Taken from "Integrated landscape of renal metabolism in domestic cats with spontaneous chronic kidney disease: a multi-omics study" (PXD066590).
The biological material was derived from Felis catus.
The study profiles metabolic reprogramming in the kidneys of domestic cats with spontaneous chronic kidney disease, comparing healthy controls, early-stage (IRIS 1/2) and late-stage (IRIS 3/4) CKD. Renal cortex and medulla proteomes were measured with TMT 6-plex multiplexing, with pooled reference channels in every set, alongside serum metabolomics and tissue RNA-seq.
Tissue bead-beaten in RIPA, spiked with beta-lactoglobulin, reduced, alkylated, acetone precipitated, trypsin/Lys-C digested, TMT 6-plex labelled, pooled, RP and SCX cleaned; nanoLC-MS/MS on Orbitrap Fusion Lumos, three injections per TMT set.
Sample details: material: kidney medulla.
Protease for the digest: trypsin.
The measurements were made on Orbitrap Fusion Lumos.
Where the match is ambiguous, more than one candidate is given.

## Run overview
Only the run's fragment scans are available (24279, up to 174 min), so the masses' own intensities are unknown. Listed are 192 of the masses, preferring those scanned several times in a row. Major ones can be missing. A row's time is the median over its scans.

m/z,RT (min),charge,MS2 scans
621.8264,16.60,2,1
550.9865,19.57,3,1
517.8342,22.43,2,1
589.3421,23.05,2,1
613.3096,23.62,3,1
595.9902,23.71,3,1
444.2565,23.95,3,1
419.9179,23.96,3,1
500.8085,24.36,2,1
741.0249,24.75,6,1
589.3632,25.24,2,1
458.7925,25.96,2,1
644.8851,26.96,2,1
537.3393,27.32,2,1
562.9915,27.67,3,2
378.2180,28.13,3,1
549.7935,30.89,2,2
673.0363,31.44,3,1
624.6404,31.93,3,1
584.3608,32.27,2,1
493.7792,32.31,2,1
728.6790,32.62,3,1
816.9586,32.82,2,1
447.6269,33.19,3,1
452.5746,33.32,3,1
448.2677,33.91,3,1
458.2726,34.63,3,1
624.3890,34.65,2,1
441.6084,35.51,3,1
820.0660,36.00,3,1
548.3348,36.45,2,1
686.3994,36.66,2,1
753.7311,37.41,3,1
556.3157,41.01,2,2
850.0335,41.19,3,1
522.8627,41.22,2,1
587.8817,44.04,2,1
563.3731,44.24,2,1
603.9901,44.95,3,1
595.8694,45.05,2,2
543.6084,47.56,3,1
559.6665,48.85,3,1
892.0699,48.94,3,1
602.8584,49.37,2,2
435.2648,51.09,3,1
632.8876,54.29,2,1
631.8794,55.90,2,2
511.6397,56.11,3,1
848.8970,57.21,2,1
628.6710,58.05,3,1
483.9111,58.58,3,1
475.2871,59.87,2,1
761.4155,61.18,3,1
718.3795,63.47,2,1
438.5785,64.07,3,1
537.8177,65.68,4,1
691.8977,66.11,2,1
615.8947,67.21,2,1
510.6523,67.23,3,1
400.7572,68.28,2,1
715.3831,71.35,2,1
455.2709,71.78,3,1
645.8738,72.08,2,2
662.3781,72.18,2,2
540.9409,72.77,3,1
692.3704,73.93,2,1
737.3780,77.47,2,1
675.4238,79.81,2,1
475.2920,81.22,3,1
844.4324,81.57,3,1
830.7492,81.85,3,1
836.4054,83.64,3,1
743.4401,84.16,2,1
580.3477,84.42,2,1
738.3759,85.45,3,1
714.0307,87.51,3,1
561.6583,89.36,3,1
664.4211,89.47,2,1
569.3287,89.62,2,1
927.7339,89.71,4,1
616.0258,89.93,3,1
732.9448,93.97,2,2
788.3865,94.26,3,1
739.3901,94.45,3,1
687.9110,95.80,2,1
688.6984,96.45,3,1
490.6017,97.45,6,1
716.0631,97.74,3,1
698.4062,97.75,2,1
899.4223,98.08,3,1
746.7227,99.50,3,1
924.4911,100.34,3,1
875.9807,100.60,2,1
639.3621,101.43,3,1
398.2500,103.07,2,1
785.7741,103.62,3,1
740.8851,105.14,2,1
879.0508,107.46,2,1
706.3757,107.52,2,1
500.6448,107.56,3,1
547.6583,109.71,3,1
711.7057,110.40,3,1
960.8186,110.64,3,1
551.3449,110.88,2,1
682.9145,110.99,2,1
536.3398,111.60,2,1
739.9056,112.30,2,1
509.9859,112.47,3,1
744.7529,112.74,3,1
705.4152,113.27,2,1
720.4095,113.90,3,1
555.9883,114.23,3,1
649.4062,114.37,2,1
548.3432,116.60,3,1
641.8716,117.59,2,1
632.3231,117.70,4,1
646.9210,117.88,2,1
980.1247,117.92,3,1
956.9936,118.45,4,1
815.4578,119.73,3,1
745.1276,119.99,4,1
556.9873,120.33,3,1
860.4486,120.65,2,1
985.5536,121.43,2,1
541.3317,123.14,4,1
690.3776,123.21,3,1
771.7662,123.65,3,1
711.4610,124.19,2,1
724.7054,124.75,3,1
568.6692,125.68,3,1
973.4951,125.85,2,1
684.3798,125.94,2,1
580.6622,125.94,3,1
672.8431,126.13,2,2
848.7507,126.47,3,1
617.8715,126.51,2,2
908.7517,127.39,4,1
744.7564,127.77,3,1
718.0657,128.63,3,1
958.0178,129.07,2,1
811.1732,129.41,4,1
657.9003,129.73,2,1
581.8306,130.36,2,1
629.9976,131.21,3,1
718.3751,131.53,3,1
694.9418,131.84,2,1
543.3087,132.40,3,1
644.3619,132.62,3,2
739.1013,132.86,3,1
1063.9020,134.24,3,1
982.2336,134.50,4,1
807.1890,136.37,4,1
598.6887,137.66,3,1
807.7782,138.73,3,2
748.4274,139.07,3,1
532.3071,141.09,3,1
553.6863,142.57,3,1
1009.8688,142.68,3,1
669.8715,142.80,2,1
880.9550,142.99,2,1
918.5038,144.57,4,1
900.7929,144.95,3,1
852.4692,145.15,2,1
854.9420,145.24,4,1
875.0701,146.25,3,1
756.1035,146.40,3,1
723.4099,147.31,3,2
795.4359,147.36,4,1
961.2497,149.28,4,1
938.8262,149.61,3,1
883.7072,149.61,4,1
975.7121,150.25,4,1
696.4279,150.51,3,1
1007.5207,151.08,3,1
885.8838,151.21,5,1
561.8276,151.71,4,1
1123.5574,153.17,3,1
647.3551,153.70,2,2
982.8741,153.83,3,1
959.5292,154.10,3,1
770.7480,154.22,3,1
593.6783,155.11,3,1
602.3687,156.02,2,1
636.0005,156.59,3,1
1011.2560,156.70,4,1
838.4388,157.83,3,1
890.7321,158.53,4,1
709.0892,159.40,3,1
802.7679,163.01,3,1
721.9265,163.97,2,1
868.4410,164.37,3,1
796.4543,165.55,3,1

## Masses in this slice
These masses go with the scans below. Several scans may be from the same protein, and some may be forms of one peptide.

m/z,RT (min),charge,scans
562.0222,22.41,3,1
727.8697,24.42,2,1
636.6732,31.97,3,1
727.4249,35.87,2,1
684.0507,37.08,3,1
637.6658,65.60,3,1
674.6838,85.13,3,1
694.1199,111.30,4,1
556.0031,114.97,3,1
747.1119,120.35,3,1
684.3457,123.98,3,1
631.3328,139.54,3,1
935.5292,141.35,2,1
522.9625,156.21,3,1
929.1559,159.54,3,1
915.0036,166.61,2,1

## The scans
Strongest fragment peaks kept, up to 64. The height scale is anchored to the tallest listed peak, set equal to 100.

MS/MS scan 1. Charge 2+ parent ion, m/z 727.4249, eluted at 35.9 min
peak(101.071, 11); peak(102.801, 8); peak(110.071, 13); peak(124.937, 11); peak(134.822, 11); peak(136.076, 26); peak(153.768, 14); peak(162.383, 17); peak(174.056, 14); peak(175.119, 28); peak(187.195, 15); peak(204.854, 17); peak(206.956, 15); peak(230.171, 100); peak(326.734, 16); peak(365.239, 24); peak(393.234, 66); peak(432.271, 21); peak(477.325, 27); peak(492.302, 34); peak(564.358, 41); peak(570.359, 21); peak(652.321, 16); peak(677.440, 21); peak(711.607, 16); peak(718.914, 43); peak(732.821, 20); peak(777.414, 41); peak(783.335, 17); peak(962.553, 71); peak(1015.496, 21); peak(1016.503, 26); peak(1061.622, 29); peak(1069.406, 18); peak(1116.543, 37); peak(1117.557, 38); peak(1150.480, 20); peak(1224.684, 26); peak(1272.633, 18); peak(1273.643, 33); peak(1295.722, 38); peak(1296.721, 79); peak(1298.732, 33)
Shortlist:
  [TMT6plex]-YVGNNISTK[TMT6plex] (99%)
Peak assignments: [(136.076, "Y immonium"), (230.171, "intact tag"), (365.239, "a1+"), (393.234, "b1+"), (477.325, "y2+"), (492.302, "b2+"), (564.358, "y3+"), (677.440, "y4+"), (718.914, "precursor-NH3++"), (777.414, "b5+"), (962.553, "y7+"), (1061.622, "y8+")]

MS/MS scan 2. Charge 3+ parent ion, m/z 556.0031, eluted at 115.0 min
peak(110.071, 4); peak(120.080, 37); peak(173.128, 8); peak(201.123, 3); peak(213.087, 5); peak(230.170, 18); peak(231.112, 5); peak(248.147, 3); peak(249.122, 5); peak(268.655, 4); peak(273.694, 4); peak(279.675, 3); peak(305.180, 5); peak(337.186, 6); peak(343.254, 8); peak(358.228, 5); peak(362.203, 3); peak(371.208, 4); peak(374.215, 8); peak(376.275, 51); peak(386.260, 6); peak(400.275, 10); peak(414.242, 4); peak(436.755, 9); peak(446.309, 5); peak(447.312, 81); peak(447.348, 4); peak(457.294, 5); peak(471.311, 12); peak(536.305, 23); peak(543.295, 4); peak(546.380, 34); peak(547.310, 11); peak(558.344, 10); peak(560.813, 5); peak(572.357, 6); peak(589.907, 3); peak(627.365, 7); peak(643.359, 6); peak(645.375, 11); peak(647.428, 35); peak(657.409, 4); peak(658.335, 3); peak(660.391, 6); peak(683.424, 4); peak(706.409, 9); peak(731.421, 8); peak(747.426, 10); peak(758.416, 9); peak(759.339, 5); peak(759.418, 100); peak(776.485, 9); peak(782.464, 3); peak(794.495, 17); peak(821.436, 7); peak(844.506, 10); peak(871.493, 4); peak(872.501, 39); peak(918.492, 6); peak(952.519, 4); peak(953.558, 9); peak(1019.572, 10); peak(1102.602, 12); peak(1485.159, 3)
Shortlist:
  [TMT6plex]-LQSSNIFTVAK[TMT6plex] (99%)
Peak assignments: [(120.080, "F immonium"), (173.128, "TV-CO internal"), (201.123, "TV internal"), (230.170, "intact tag"), (231.112, "FT-H2O internal"), (249.122, "FT internal"), (273.694, "y3++"), (343.254, "b1+"), (376.275, "y1+"), (447.312, "y2+"), (471.311, "b2+"), (546.380, "y3+"), (558.344, "b3+"), (627.365, "b4-H2O+"), (645.375, "b4+"), (647.428, "y4+"), (731.421, "a5+"), (759.418, "b5+"), (776.485, "y5-H2O+"), (794.495, "y5+"), (844.506, "a6+"), (872.501, "b6+"), (1019.572, "b7+"), (1102.602, "b8-H2O+")]

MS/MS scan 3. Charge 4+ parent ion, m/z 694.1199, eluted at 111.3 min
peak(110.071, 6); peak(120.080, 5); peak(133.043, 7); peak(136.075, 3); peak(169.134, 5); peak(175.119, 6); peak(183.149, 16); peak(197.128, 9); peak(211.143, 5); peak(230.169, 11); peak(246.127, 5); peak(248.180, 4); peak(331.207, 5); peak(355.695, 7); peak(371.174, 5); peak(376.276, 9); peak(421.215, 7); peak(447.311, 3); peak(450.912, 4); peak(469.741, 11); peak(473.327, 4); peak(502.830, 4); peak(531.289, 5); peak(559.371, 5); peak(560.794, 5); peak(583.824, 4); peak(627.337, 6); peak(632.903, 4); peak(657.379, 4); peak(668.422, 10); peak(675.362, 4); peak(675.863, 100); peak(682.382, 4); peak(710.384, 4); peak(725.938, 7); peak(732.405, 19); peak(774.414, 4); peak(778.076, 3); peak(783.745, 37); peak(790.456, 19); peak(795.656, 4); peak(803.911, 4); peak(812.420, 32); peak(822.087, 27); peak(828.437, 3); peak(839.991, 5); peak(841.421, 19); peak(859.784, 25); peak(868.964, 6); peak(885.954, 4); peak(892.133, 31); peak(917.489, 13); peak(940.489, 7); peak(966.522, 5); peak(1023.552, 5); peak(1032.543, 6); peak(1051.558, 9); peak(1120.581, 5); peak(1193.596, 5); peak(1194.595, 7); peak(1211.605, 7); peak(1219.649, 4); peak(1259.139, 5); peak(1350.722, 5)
Shortlist:
  VPIDERVMPIC[Carbamidomethyl]LPSK[TMT6plex]DYAEVGR (98%)
Peak assignments: [(133.043, "C(cam) immonium"), (136.075, "Y immonium"), (169.134, "a2+"), (175.119, "y1+"), (183.149, "PI-CO internal"), (197.128, "b2+"), (211.143, "PI internal"), (230.169, "intact tag"), (331.207, "y3+"), (355.695, "b6++"), (371.174, "PIC[Carbamidomethyl] internal"), (450.912, "y10+++"), (531.289, "y5+"), (583.824, "y8++"), (627.337, "y9++"), (657.379, "PSK[TMT6plex]D internal"), (675.863, "y10++"), (682.382, "a6+"), (710.384, "b6+"), (732.405, "y11++"), (783.745, "y18+++"), (803.911, "y12-NH3++"), (812.420, "y12++"), (822.087, "y19+++"), (859.784, "y20+++"), (868.964, "y13++"), (892.133, "y21+++"), (917.489, "y14++"), (940.489, "b8+"), (1032.543, "y16++"), (1350.722, "y10+")]

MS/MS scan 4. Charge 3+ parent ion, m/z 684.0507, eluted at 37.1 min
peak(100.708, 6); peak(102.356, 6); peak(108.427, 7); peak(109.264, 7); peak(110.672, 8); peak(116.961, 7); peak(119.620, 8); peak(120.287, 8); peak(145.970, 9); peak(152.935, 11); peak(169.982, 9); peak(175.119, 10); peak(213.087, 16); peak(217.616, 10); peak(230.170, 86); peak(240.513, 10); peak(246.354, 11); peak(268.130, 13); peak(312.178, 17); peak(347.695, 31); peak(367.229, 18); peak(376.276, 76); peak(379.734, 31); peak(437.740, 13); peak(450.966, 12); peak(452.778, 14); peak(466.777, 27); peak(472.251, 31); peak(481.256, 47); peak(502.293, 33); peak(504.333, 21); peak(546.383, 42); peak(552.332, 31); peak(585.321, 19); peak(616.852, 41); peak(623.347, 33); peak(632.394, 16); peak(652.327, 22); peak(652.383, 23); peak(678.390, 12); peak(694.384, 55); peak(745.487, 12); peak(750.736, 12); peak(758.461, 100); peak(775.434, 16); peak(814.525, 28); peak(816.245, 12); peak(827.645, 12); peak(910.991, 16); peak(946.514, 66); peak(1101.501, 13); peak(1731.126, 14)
Shortlist:
  [TMT6plex]-HQQAPTSLAEPDGLK[TMT6plex] (90%)
Peak assignments: [(230.170, "intact tag"), (312.178, "b3++"), (347.695, "b4++"), (367.229, "b1+"), (376.276, "y1+"), (379.734, "y5++"), (437.740, "b6-H2O++"), (481.256, "b7-H2O++"), (546.383, "y3+"), (623.347, "b3+"), (694.384, "b4+"), (758.461, "y5+")]

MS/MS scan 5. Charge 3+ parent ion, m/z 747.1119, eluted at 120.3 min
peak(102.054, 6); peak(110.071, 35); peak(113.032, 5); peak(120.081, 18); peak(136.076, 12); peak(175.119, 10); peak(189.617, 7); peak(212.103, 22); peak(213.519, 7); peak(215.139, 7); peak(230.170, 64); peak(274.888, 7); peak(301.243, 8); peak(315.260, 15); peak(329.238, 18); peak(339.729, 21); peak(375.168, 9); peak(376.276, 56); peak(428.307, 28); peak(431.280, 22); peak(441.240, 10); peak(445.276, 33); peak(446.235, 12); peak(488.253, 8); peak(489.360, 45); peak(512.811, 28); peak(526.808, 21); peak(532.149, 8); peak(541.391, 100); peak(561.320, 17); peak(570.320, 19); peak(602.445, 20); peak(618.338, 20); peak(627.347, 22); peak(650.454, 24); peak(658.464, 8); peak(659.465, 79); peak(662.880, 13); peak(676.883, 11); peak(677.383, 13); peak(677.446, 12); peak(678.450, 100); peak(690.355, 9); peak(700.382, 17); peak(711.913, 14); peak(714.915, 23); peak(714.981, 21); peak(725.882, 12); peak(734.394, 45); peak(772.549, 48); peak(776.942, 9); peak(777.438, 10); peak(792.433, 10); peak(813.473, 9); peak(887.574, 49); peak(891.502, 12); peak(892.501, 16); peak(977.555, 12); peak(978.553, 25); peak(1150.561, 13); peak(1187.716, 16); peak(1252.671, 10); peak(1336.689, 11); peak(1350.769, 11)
Shortlist:
  [TMT6plex]-VVLHPNYSNVDIGLIK[TMT6plex] (99%)
Peak assignments: [(110.071, "H immonium"), (136.076, "Y immonium"), (212.103, "PN internal"), (230.170, "intact tag"), (301.243, "a1+"), (329.238, "b1+"), (339.729, "b4++"), (375.168, "PNY internal"), (376.276, "y1+"), (428.307, "b2+"), (445.276, "b6++"), (489.360, "y2+"), (526.808, "b7++"), (541.391, "b3+"), (561.320, "b8-H2O++"), (570.320, "b8++"), (602.445, "y3+"), (618.338, "b9-H2O++"), (627.347, "b9++"), (650.454, "a4+"), (659.465, "y4+"), (676.883, "b10++"), (677.383, "b10++ iso1"), (678.450, "b4+"), (725.882, "b11-NH3++"), (734.394, "b11++"), (772.549, "y5+"), (887.574, "y6+"), (1187.716, "y9+")]

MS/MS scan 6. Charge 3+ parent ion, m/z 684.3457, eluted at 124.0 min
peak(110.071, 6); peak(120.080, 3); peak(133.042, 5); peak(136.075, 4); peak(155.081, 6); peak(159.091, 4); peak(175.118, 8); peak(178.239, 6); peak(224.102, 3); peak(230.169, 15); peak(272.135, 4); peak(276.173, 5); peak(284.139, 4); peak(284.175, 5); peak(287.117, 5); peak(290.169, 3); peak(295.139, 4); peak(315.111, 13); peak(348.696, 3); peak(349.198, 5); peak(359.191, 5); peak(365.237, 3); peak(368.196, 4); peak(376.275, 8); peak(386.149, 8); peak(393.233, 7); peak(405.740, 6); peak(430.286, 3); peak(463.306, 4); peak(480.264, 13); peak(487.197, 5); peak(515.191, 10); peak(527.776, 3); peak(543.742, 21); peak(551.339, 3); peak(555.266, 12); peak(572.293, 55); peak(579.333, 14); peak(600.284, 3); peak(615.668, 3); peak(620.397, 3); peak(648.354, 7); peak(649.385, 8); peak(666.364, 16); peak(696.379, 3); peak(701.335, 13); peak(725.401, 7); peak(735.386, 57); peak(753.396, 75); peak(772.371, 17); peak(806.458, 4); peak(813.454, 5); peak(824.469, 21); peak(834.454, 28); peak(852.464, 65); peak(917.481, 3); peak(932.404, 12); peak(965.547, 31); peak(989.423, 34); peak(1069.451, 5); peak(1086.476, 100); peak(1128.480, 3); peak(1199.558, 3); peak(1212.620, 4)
Shortlist:
  [TMT6plex]-YSVSSVLPGC[Carbamidomethyl]AEPWNR (99%)
Peak assignments: [(133.042, "C(cam) immonium"), (136.075, "Y immonium"), (155.081, "PG internal"), (159.091, "W immonium"), (175.118, "y1+"), (230.169, "intact tag"), (272.135, "y2-NH3+"), (284.139, "PW internal"), (315.111, "PGC[Carbamidomethyl] internal"), (365.237, "a1+"), (386.149, "PGC[Carbamidomethyl]A internal"), (393.233, "b1+"), (480.264, "b2+"), (515.191, "PGC[Carbamidomethyl]AE internal"), (543.742, "y9++"), (551.339, "a3+"), (555.266, "y4-NH3+"), (572.293, "y4+"), (579.333, "b3+"), (600.284, "y10++"), (648.354, "b4-H2O+"), (666.364, "b4+"), (701.335, "y5+"), (725.401, "a5+"), (735.386, "b5-H2O+"), (753.396, "b5+"), (772.371, "y6+"), (824.469, "a6+"), (834.454, "b6-H2O+"), (852.464, "b6+"), (932.404, "y7+"), (965.547, "b7+"), (989.423, "y8+"), (1069.451, "y9-NH3+"), (1086.476, "y9+"), (1199.558, "y10+")]

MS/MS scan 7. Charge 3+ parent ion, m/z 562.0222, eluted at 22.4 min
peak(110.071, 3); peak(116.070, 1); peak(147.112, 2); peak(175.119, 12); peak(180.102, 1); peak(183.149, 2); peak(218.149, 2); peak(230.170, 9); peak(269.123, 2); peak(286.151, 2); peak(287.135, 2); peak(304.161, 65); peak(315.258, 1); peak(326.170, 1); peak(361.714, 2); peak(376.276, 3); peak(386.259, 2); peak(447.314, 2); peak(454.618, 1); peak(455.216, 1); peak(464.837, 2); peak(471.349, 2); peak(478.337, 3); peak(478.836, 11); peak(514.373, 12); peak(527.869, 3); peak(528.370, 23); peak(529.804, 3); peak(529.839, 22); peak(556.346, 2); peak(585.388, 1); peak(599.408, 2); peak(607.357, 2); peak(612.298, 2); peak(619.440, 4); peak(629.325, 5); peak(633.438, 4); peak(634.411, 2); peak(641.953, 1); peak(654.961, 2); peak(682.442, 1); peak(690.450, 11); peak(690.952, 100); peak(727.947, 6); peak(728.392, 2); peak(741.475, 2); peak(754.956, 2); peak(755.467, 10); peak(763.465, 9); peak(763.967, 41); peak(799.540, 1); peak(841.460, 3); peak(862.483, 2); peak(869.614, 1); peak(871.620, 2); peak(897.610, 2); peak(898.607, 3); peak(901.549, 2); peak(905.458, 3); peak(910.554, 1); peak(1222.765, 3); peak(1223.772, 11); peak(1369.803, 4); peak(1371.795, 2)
Shortlist:
  LK[TMT6plex]QK[TMT6plex]VPIDER (99%)
Peak assignments: [(175.119, "y1+"), (230.170, "intact tag"), (286.151, "y2-H2O+"), (287.135, "y2-NH3+"), (304.161, "y2+"), (326.170, "PID internal"), (455.216, "PIDE internal"), (471.349, "b2+"), (478.836, "b4++"), (528.370, "b5++"), (556.346, "precursor-NH3+++"), (585.388, "QK[TMT6plex]V internal"), (599.408, "b3+"), (607.357, "y8++"), (612.298, "y5-NH3+"), (629.325, "y5+"), (633.438, "b7++"), (682.442, "b8-NH3++"), (690.952, "b8++"), (728.392, "y6+"), (755.467, "b9++")]

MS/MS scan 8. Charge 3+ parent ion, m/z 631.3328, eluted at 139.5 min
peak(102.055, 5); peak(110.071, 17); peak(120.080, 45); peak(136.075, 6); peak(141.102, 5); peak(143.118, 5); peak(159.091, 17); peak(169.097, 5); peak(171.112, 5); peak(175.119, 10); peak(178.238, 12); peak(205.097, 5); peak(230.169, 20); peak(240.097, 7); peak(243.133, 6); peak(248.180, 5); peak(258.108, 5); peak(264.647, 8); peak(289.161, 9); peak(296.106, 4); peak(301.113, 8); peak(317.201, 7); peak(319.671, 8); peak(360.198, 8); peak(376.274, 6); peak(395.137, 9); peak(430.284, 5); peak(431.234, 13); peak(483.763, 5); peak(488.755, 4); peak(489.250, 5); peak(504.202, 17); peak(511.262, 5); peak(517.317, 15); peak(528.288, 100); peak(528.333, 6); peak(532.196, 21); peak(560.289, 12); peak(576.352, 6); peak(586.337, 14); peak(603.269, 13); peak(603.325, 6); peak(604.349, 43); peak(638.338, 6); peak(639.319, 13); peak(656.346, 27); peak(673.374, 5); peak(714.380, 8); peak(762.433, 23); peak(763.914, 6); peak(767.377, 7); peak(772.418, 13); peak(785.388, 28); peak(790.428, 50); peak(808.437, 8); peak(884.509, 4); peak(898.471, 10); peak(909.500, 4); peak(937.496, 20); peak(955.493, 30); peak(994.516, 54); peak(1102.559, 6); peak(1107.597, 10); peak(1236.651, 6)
Shortlist:
  [TMT6plex]-SLSSWFGLEQPAAGGR (99%)
Peak assignments: [(102.055, "E immonium"), (120.080, "F immonium"), (141.102, "PA-CO internal"), (143.118, "GL-CO internal"), (159.091, "W immonium"), (169.097, "PA internal"), (171.112, "GL internal"), (175.119, "y1+"), (205.097, "FG internal"), (230.169, "intact tag"), (240.097, "EQ-H2O internal"), (243.133, "LE internal"), (258.108, "EQ internal"), (264.647, "y6++"), (289.161, "y3+"), (317.201, "b1+"), (360.198, "y4+"), (430.284, "b2+"), (431.234, "y5+"), (511.262, "y6-NH3+"), (517.317, "b3+"), (528.288, "y6+"), (576.352, "a4+"), (586.337, "b4-H2O+"), (604.349, "b4+"), (639.319, "y7-NH3+"), (656.346, "y7+"), (762.433, "a5+"), (767.377, "y8-H2O+"), (772.418, "b5-H2O+"), (785.388, "y8+"), (790.428, "b5+"), (898.471, "y9+"), (909.500, "a6+"), (937.496, "b6+"), (955.493, "y10+"), (994.516, "b7+"), (1102.559, "y11+"), (1107.597, "b8+"), (1236.651, "b9+")]

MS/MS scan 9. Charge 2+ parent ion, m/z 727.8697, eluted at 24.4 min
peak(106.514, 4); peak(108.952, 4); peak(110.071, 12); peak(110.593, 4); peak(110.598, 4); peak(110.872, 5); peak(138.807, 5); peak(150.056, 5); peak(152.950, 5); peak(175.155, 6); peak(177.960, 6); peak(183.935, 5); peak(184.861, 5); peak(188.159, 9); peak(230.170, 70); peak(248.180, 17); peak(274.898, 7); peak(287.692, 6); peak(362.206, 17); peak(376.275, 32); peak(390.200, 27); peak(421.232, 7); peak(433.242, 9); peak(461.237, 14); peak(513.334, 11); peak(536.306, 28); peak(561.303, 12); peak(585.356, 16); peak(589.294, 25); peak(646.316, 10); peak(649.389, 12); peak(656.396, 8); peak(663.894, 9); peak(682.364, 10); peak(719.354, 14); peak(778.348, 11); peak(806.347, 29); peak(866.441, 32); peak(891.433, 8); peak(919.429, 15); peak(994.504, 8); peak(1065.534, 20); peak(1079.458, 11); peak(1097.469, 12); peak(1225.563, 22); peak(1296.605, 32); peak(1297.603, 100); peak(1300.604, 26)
Shortlist:
  [TMT6plex]-C[Carbamidomethyl]AQGC[Carbamidomethyl]IC[Carbamidomethyl]K[TMT6plex] (99%)
Peak assignments: [(230.170, "intact tag"), (362.206, "a1+"), (376.275, "y1+"), (390.200, "b1+"), (433.242, "a2+"), (461.237, "b2+"), (536.306, "y2+"), (561.303, "a3+"), (589.294, "b3+"), (646.316, "b4+"), (649.389, "y3+"), (719.354, "precursor-NH3++"), (778.348, "a5+"), (806.347, "b5+"), (866.441, "y5+"), (891.433, "a6+"), (919.429, "b6+"), (994.504, "y6+"), (1065.534, "y7+"), (1079.458, "b7+")]

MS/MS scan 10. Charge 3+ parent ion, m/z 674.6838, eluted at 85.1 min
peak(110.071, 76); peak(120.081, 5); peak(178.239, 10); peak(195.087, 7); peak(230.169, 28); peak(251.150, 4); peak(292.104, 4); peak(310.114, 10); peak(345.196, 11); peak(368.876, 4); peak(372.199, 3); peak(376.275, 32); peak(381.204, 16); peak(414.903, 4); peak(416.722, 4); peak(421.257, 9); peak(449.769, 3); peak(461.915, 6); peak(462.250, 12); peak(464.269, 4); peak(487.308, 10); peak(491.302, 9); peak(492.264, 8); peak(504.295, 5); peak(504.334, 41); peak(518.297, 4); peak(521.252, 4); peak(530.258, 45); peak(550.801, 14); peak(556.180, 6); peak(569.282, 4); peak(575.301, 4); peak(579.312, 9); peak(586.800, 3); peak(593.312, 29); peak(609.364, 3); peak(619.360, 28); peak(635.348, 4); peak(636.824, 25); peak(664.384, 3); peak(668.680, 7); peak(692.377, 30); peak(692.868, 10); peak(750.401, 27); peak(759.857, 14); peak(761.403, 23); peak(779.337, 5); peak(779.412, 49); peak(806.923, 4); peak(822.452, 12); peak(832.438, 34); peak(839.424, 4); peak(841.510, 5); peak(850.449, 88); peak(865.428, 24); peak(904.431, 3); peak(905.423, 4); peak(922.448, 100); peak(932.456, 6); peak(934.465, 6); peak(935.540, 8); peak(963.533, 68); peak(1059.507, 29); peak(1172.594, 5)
Shortlist:
  [TMT6plex]-DFTVSALHGDMDQK[TMT6plex] (99%)
Peak assignments: [(110.071, "H immonium"), (120.081, "F immonium"), (195.087, "HG internal"), (230.169, "intact tag"), (251.150, "LH internal"), (310.114, "HGD internal"), (345.196, "b1+"), (376.275, "y1+"), (464.269, "a2+"), (487.308, "y2-NH3+"), (492.264, "b2+"), (504.334, "y2+"), (521.252, "y7-H2O++"), (530.258, "y7++"), (550.801, "b8++"), (575.301, "b3-H2O+"), (579.312, "b9++"), (586.800, "y8++"), (593.312, "b3+"), (619.360, "y3+"), (636.824, "b10++"), (664.384, "a4+"), (668.680, "precursor-H2O+++"), (692.377, "b4+"), (750.401, "y4+"), (759.857, "b12++"), (761.403, "b5-H2O+"), (779.412, "b5+"), (822.452, "a6+"), (832.438, "b6-H2O+"), (839.424, "y13++"), (850.449, "b6+"), (865.428, "y5+"), (904.431, "y6-H2O+"), (905.423, "y6-NH3+"), (922.448, "y6+"), (935.540, "a7+"), (963.533, "b7+"), (1059.507, "y7+"), (1172.594, "y8+")]

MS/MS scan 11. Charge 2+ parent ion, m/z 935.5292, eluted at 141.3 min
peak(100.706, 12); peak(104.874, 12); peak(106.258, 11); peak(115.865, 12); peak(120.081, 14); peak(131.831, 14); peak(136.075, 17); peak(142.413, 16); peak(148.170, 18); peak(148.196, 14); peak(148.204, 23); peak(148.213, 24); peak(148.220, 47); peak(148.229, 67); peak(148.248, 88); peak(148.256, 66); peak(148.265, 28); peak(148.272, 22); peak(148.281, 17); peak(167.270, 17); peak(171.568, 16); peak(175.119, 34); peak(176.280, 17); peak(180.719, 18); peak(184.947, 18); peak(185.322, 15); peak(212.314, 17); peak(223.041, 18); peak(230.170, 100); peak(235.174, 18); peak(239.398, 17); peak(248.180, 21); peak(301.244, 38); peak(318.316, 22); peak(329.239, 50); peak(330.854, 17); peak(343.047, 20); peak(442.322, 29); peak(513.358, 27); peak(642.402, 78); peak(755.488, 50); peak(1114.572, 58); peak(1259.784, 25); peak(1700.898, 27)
Shortlist:
  [TMT6plex]-VLAELPAAELVQAC[Carbamidomethyl]R isolated at M+1 (85%)
  something unlisted (15%)
Peak assignments: [(175.119, "y1+"), (230.170, "intact tag"), (301.244, "a1+"), (329.239, "b1+"), (442.322, "b2+"), (513.358, "b3+"), (642.402, "b4+"), (755.488, "b5+"), (1114.572, "y10+")]

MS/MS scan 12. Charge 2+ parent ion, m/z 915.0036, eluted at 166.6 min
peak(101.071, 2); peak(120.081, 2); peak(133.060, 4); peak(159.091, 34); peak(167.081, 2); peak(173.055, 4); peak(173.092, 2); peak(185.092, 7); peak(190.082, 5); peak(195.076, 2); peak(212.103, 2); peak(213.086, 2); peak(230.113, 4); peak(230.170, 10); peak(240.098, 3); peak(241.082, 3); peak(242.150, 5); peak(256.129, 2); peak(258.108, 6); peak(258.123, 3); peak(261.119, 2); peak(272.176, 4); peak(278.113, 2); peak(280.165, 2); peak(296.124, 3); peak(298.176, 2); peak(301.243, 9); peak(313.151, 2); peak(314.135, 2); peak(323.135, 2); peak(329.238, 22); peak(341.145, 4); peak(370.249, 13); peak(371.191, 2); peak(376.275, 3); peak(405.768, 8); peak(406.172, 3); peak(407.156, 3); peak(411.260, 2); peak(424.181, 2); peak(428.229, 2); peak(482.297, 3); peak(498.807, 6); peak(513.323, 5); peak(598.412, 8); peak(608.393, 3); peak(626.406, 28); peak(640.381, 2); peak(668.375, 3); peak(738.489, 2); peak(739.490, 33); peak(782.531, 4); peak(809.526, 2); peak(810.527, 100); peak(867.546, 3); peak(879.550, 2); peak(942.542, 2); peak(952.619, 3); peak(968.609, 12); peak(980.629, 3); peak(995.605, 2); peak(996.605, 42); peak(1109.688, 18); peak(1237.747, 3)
Shortlist:
  [TMT6plex]-VPSILAWIQETTAGN (99%)
Peak assignments: [(101.071, "Q immonium"), (133.060, "y1+"), (159.091, "W immonium"), (167.081, "PS-H2O internal"), (173.055, "y2-NH3+"), (173.092, "TA internal"), (185.092, "PS internal"), (190.082, "y2+"), (212.103, "TAG-H2O internal"), (230.113, "TAG internal"), (230.170, "intact tag"), (240.098, "QE-H2O internal"), (242.150, "IQ internal"), (258.108, "QE internal"), (258.123, "AW internal"), (261.119, "y3+"), (280.165, "PSI-H2O internal"), (298.176, "PSI internal"), (301.243, "a1+"), (329.238, "b1+"), (371.191, "IQE internal"), (411.260, "PSIL internal"), (428.229, "WIQ internal"), (482.297, "PSILA internal"), (513.323, "b3+"), (598.412, "a4+"), (608.393, "b4-H2O+"), (626.406, "b4+"), (668.375, "PSILAW internal"), (739.490, "b5+"), (782.531, "a6+"), (810.527, "b6+"), (968.609, "a7+"), (996.605, "b7+"), (1109.688, "b8+"), (1237.747, "b9+")]

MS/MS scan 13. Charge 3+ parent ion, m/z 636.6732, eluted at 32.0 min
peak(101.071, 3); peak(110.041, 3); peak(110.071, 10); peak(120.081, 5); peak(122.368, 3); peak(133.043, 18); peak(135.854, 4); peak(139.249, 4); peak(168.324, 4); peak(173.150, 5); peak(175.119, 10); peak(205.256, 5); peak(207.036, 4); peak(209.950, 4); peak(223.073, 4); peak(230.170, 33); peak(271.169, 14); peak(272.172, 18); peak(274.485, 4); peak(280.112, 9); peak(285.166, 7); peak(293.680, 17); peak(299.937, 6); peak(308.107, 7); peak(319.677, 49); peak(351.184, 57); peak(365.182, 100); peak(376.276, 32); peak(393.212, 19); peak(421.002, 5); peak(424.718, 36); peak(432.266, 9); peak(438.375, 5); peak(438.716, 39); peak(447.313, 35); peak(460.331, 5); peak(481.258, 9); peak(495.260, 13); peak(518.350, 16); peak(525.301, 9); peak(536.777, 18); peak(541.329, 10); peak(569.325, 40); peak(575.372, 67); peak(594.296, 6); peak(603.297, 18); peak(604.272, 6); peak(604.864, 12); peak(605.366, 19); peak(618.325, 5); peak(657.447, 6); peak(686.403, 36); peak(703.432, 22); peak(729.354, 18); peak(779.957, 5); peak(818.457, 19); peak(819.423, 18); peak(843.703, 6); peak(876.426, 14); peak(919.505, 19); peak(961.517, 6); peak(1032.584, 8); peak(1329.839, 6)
Shortlist:
  [TMT6plex]-TTHC[Carbamidomethyl]FLTDQGAAK[TMT6plex] (99%)
Peak assignments: [(101.071, "Q immonium"), (110.071, "H immonium"), (120.081, "F immonium"), (133.043, "C(cam) immonium"), (230.170, "intact tag"), (280.112, "C[Carbamidomethyl]F-CO internal"), (285.166, "b3++"), (308.107, "C[Carbamidomethyl]F internal"), (365.182, "b4++"), (376.276, "y1+"), (432.266, "b2+"), (438.716, "b5++"), (447.313, "y2+"), (495.260, "b6++"), (518.350, "y3+"), (536.777, "b7-H2O++"), (541.329, "a3+"), (569.325, "b3+"), (575.372, "y4+"), (594.296, "b8-H2O++"), (603.297, "b8++"), (686.403, "y5-NH3+"), (703.432, "y5+"), (729.354, "b4+"), (818.457, "y6+"), (876.426, "b5+"), (919.505, "y7+"), (1032.584, "y8+")]

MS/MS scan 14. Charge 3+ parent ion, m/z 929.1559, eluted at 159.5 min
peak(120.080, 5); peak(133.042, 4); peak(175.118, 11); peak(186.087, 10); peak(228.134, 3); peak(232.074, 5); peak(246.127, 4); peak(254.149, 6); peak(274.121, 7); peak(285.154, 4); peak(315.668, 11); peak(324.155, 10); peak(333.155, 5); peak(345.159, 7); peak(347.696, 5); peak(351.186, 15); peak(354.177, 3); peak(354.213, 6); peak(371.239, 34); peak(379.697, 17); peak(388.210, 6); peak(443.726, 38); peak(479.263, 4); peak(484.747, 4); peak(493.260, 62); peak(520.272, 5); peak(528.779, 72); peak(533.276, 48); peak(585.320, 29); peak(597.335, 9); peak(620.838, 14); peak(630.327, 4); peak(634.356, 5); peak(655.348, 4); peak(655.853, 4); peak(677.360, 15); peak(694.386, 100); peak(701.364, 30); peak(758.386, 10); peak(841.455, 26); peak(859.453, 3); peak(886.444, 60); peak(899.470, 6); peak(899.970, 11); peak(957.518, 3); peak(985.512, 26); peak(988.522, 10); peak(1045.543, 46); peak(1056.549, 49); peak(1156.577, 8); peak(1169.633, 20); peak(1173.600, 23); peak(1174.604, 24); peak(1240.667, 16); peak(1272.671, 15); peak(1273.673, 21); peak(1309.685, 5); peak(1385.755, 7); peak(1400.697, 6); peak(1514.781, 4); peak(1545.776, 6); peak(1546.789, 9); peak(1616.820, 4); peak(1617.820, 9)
Shortlist:
  [TMT6plex]-TSDPAGQVAIAC[Carbamidomethyl]LVQGFFPPEPVR (99%)
Peak assignments: [(120.080, "F immonium"), (133.042, "C(cam) immonium"), (175.118, "y1+"), (186.087, "GQ internal"), (228.134, "QV internal"), (232.074, "AC[Carbamidomethyl] internal"), (246.127, "C[Carbamidomethyl]L-CO internal"), (274.121, "C[Carbamidomethyl]L internal"), (285.154, "GQV internal"), (324.155, "PPE internal"), (333.155, "QGF internal"), (345.159, "IAC[Carbamidomethyl] internal"), (347.696, "y6++"), (354.177, "PAGQ internal"), (354.213, "y3-NH3+"), (371.239, "y3+"), (520.272, "PPEPV internal"), (533.276, "b3+"), (597.335, "y5+"), (630.327, "b4+"), (677.360, "y6-NH3+"), (694.386, "y6+"), (701.364, "b5+"), (758.386, "b6+"), (841.455, "y7+"), (886.444, "b7+"), (957.518, "a8+"), (985.512, "b8+"), (988.522, "y8+"), (1045.543, "y9+"), (1056.549, "b9+"), (1156.577, "y10-NH3+"), (1169.633, "b10+"), (1173.600, "y10+"), (1174.604, "y10+ iso1"), (1240.667, "b11+"), (1272.671, "y11+"), (1273.673, "y11+ iso1"), (1385.755, "y12+"), (1400.697, "b12+"), (1545.776, "y13+"), (1546.789, "y13+ iso1"), (1616.820, "y14+")]

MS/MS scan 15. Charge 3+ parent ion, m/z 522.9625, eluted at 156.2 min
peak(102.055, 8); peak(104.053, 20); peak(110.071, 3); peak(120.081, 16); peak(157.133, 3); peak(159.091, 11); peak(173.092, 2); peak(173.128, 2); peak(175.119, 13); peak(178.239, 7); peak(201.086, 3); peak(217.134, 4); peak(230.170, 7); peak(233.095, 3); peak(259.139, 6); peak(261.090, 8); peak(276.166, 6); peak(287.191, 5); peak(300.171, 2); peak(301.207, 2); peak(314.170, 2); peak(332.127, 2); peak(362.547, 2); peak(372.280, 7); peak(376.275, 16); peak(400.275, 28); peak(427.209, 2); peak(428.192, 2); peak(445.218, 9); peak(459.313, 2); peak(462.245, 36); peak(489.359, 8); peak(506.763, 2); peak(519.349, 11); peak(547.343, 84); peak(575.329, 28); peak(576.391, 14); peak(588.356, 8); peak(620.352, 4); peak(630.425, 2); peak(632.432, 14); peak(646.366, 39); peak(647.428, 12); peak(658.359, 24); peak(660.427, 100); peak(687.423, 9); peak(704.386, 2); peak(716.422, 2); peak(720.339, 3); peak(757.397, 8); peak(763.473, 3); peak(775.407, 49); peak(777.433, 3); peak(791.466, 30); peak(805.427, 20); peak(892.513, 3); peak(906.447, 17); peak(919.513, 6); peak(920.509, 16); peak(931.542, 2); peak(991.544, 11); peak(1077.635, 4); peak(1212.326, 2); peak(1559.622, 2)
Shortlist:
  [TMT6plex]-GLFLMEAIWTR isolated at M+1 (99%)
Peak assignments: [(102.055, "E immonium"), (104.053, "M immonium"), (120.081, "F immonium"), (159.091, "W immonium"), (173.092, "EA-CO internal"), (175.119, "y1+"), (201.086, "EA internal"), (230.170, "intact tag"), (233.095, "ME-CO internal"), (259.139, "y2-NH3+"), (261.090, "ME internal"), (276.166, "y2+"), (287.191, "b1+"), (300.171, "IW internal"), (314.170, "EAI internal"), (332.127, "MEA internal"), (372.280, "a2+"), (400.275, "b2+"), (445.218, "y3-NH3+"), (462.245, "y3+"), (519.349, "a3+"), (547.343, "b3+"), (575.329, "y4+"), (632.432, "a4+"), (646.366, "y5+"), (660.427, "b4+"), (757.397, "y6-H2O+"), (763.473, "a5+"), (775.407, "y6+"), (791.466, "b5+"), (892.513, "a6+"), (906.447, "y7+"), (920.509, "b6+"), (991.544, "b7+")]

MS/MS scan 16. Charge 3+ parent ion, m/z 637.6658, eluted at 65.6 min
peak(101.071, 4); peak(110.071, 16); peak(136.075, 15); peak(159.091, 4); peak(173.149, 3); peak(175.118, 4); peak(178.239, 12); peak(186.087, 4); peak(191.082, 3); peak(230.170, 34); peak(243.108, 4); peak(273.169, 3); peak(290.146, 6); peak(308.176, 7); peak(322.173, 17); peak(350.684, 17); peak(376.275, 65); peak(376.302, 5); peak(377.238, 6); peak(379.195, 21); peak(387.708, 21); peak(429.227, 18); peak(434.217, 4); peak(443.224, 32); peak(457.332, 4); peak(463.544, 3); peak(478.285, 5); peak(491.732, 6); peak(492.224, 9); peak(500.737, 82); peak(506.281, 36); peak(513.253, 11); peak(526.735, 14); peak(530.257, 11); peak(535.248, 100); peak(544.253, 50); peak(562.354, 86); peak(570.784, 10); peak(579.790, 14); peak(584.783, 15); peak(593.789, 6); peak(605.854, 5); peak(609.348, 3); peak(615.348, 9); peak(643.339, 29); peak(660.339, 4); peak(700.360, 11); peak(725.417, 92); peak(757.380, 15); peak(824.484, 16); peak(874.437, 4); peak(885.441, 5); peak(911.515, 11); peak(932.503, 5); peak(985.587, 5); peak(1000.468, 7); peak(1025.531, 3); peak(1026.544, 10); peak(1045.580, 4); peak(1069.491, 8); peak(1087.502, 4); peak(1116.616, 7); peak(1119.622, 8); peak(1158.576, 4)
Shortlist:
  [TMT6plex]-FEHGGQDSVYWK[TMT6plex] (99%)
Peak assignments: [(101.071, "Q immonium"), (110.071, "H immonium"), (136.075, "Y immonium"), (159.091, "W immonium"), (186.087, "GQ internal"), (230.170, "intact tag"), (243.108, "GGQ internal"), (273.169, "y2-NH3++"), (322.173, "b3++"), (350.684, "b4++"), (376.275, "y1+"), (377.238, "b1+"), (379.195, "b5++"), (434.217, "b6-H2O++"), (443.224, "b6++"), (478.285, "a2+"), (491.732, "b7-H2O++"), (492.224, "b7-NH3++"), (500.737, "b7++"), (506.281, "b2+"), (535.248, "b8-H2O++"), (544.253, "b8++"), (562.354, "y2+"), (584.783, "b9-H2O++"), (593.789, "b9++"), (615.348, "a3+"), (643.339, "b3+"), (700.360, "b4+"), (725.417, "y3+"), (757.380, "b5+"), (824.484, "y4+"), (885.441, "b6+"), (911.515, "y5+"), (1000.468, "b7+"), (1026.544, "y6+"), (1069.491, "b8-H2O+"), (1087.502, "b8+")]

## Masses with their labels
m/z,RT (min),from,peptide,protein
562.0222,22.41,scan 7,LK[TMT6plex]QK[TMT6plex]VPIDER,Haptoglobin (E3UTY9)
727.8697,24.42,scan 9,[TMT6plex]-C[Carbamidomethyl]AQGC[Carbamidomethyl]IC[Carbamidomethyl]K[TMT6plex],Metallothionein (A0ABI7W1D2)
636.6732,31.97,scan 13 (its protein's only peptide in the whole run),[TMT6plex]-TTHC[Carbamidomethyl]FLTDQGAAK[TMT6plex],ASRGL1 (rests on one peptide)
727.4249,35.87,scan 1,[TMT6plex]-YVGNNISTK[TMT6plex],EPB42
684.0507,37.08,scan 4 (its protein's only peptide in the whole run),[TMT6plex]-HQQAPTSLAEPDGLK[TMT6plex],UBE1L (rests on one peptide)
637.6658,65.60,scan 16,[TMT6plex]-FEHGGQDSVYWK[TMT6plex],FBXO2
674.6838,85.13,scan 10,[TMT6plex]-DFTVSALHGDMDQK[TMT6plex],EIF4A2
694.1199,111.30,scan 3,VPIDERVMPIC[Carbamidomethyl]LPSK[TMT6plex]DYAEVGR,Haptoglobin (E3UTY9)
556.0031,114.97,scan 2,[TMT6plex]-LQSSNIFTVAK[TMT6plex],AP1B1
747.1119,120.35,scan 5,[TMT6plex]-VVLHPNYSNVDIGLIK[TMT6plex],Haptoglobin (E3UTY9)
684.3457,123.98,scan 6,[TMT6plex]-YSVSSVLPGC[Carbamidomethyl]AEPWNR,IgA constant region (A0A291NGR8)
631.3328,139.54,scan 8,[TMT6plex]-SLSSWFGLEQPAAGGR,SYAP1
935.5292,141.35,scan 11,[TMT6plex]-VLAELPAAELVQAC[Carbamidomethyl]R isolated at M+1,FBXO2
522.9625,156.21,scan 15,[TMT6plex]-GLFLMEAIWTR isolated at M+1,BAX
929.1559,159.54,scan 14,[TMT6plex]-TSDPAGQVAIAC[Carbamidomethyl]LVQGFFPPEPVR,IgA constant region (A0A291NGR8)
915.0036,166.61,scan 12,[TMT6plex]-VPSILAWIQETTAGN,Haptoglobin (E3UTY9)

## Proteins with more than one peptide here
- Scans 3, 5, 7 and 12: 4 peptides of Haptoglobin (E3UTY9). These scans cover residues 177-218 and 333-347 of its 347 residues.
- Scans 6 and 14: 2 peptides of IgA constant region (A0A291NGR8). These scans cover residues 56-79 and 214-229 of its 385 residues.
- Scans 11 and 16: 2 peptides of F-box protein 2 (FBXO2, A0ABI8ALC5). These scans cover residues 99-113 and 309-320 of its 336 residues.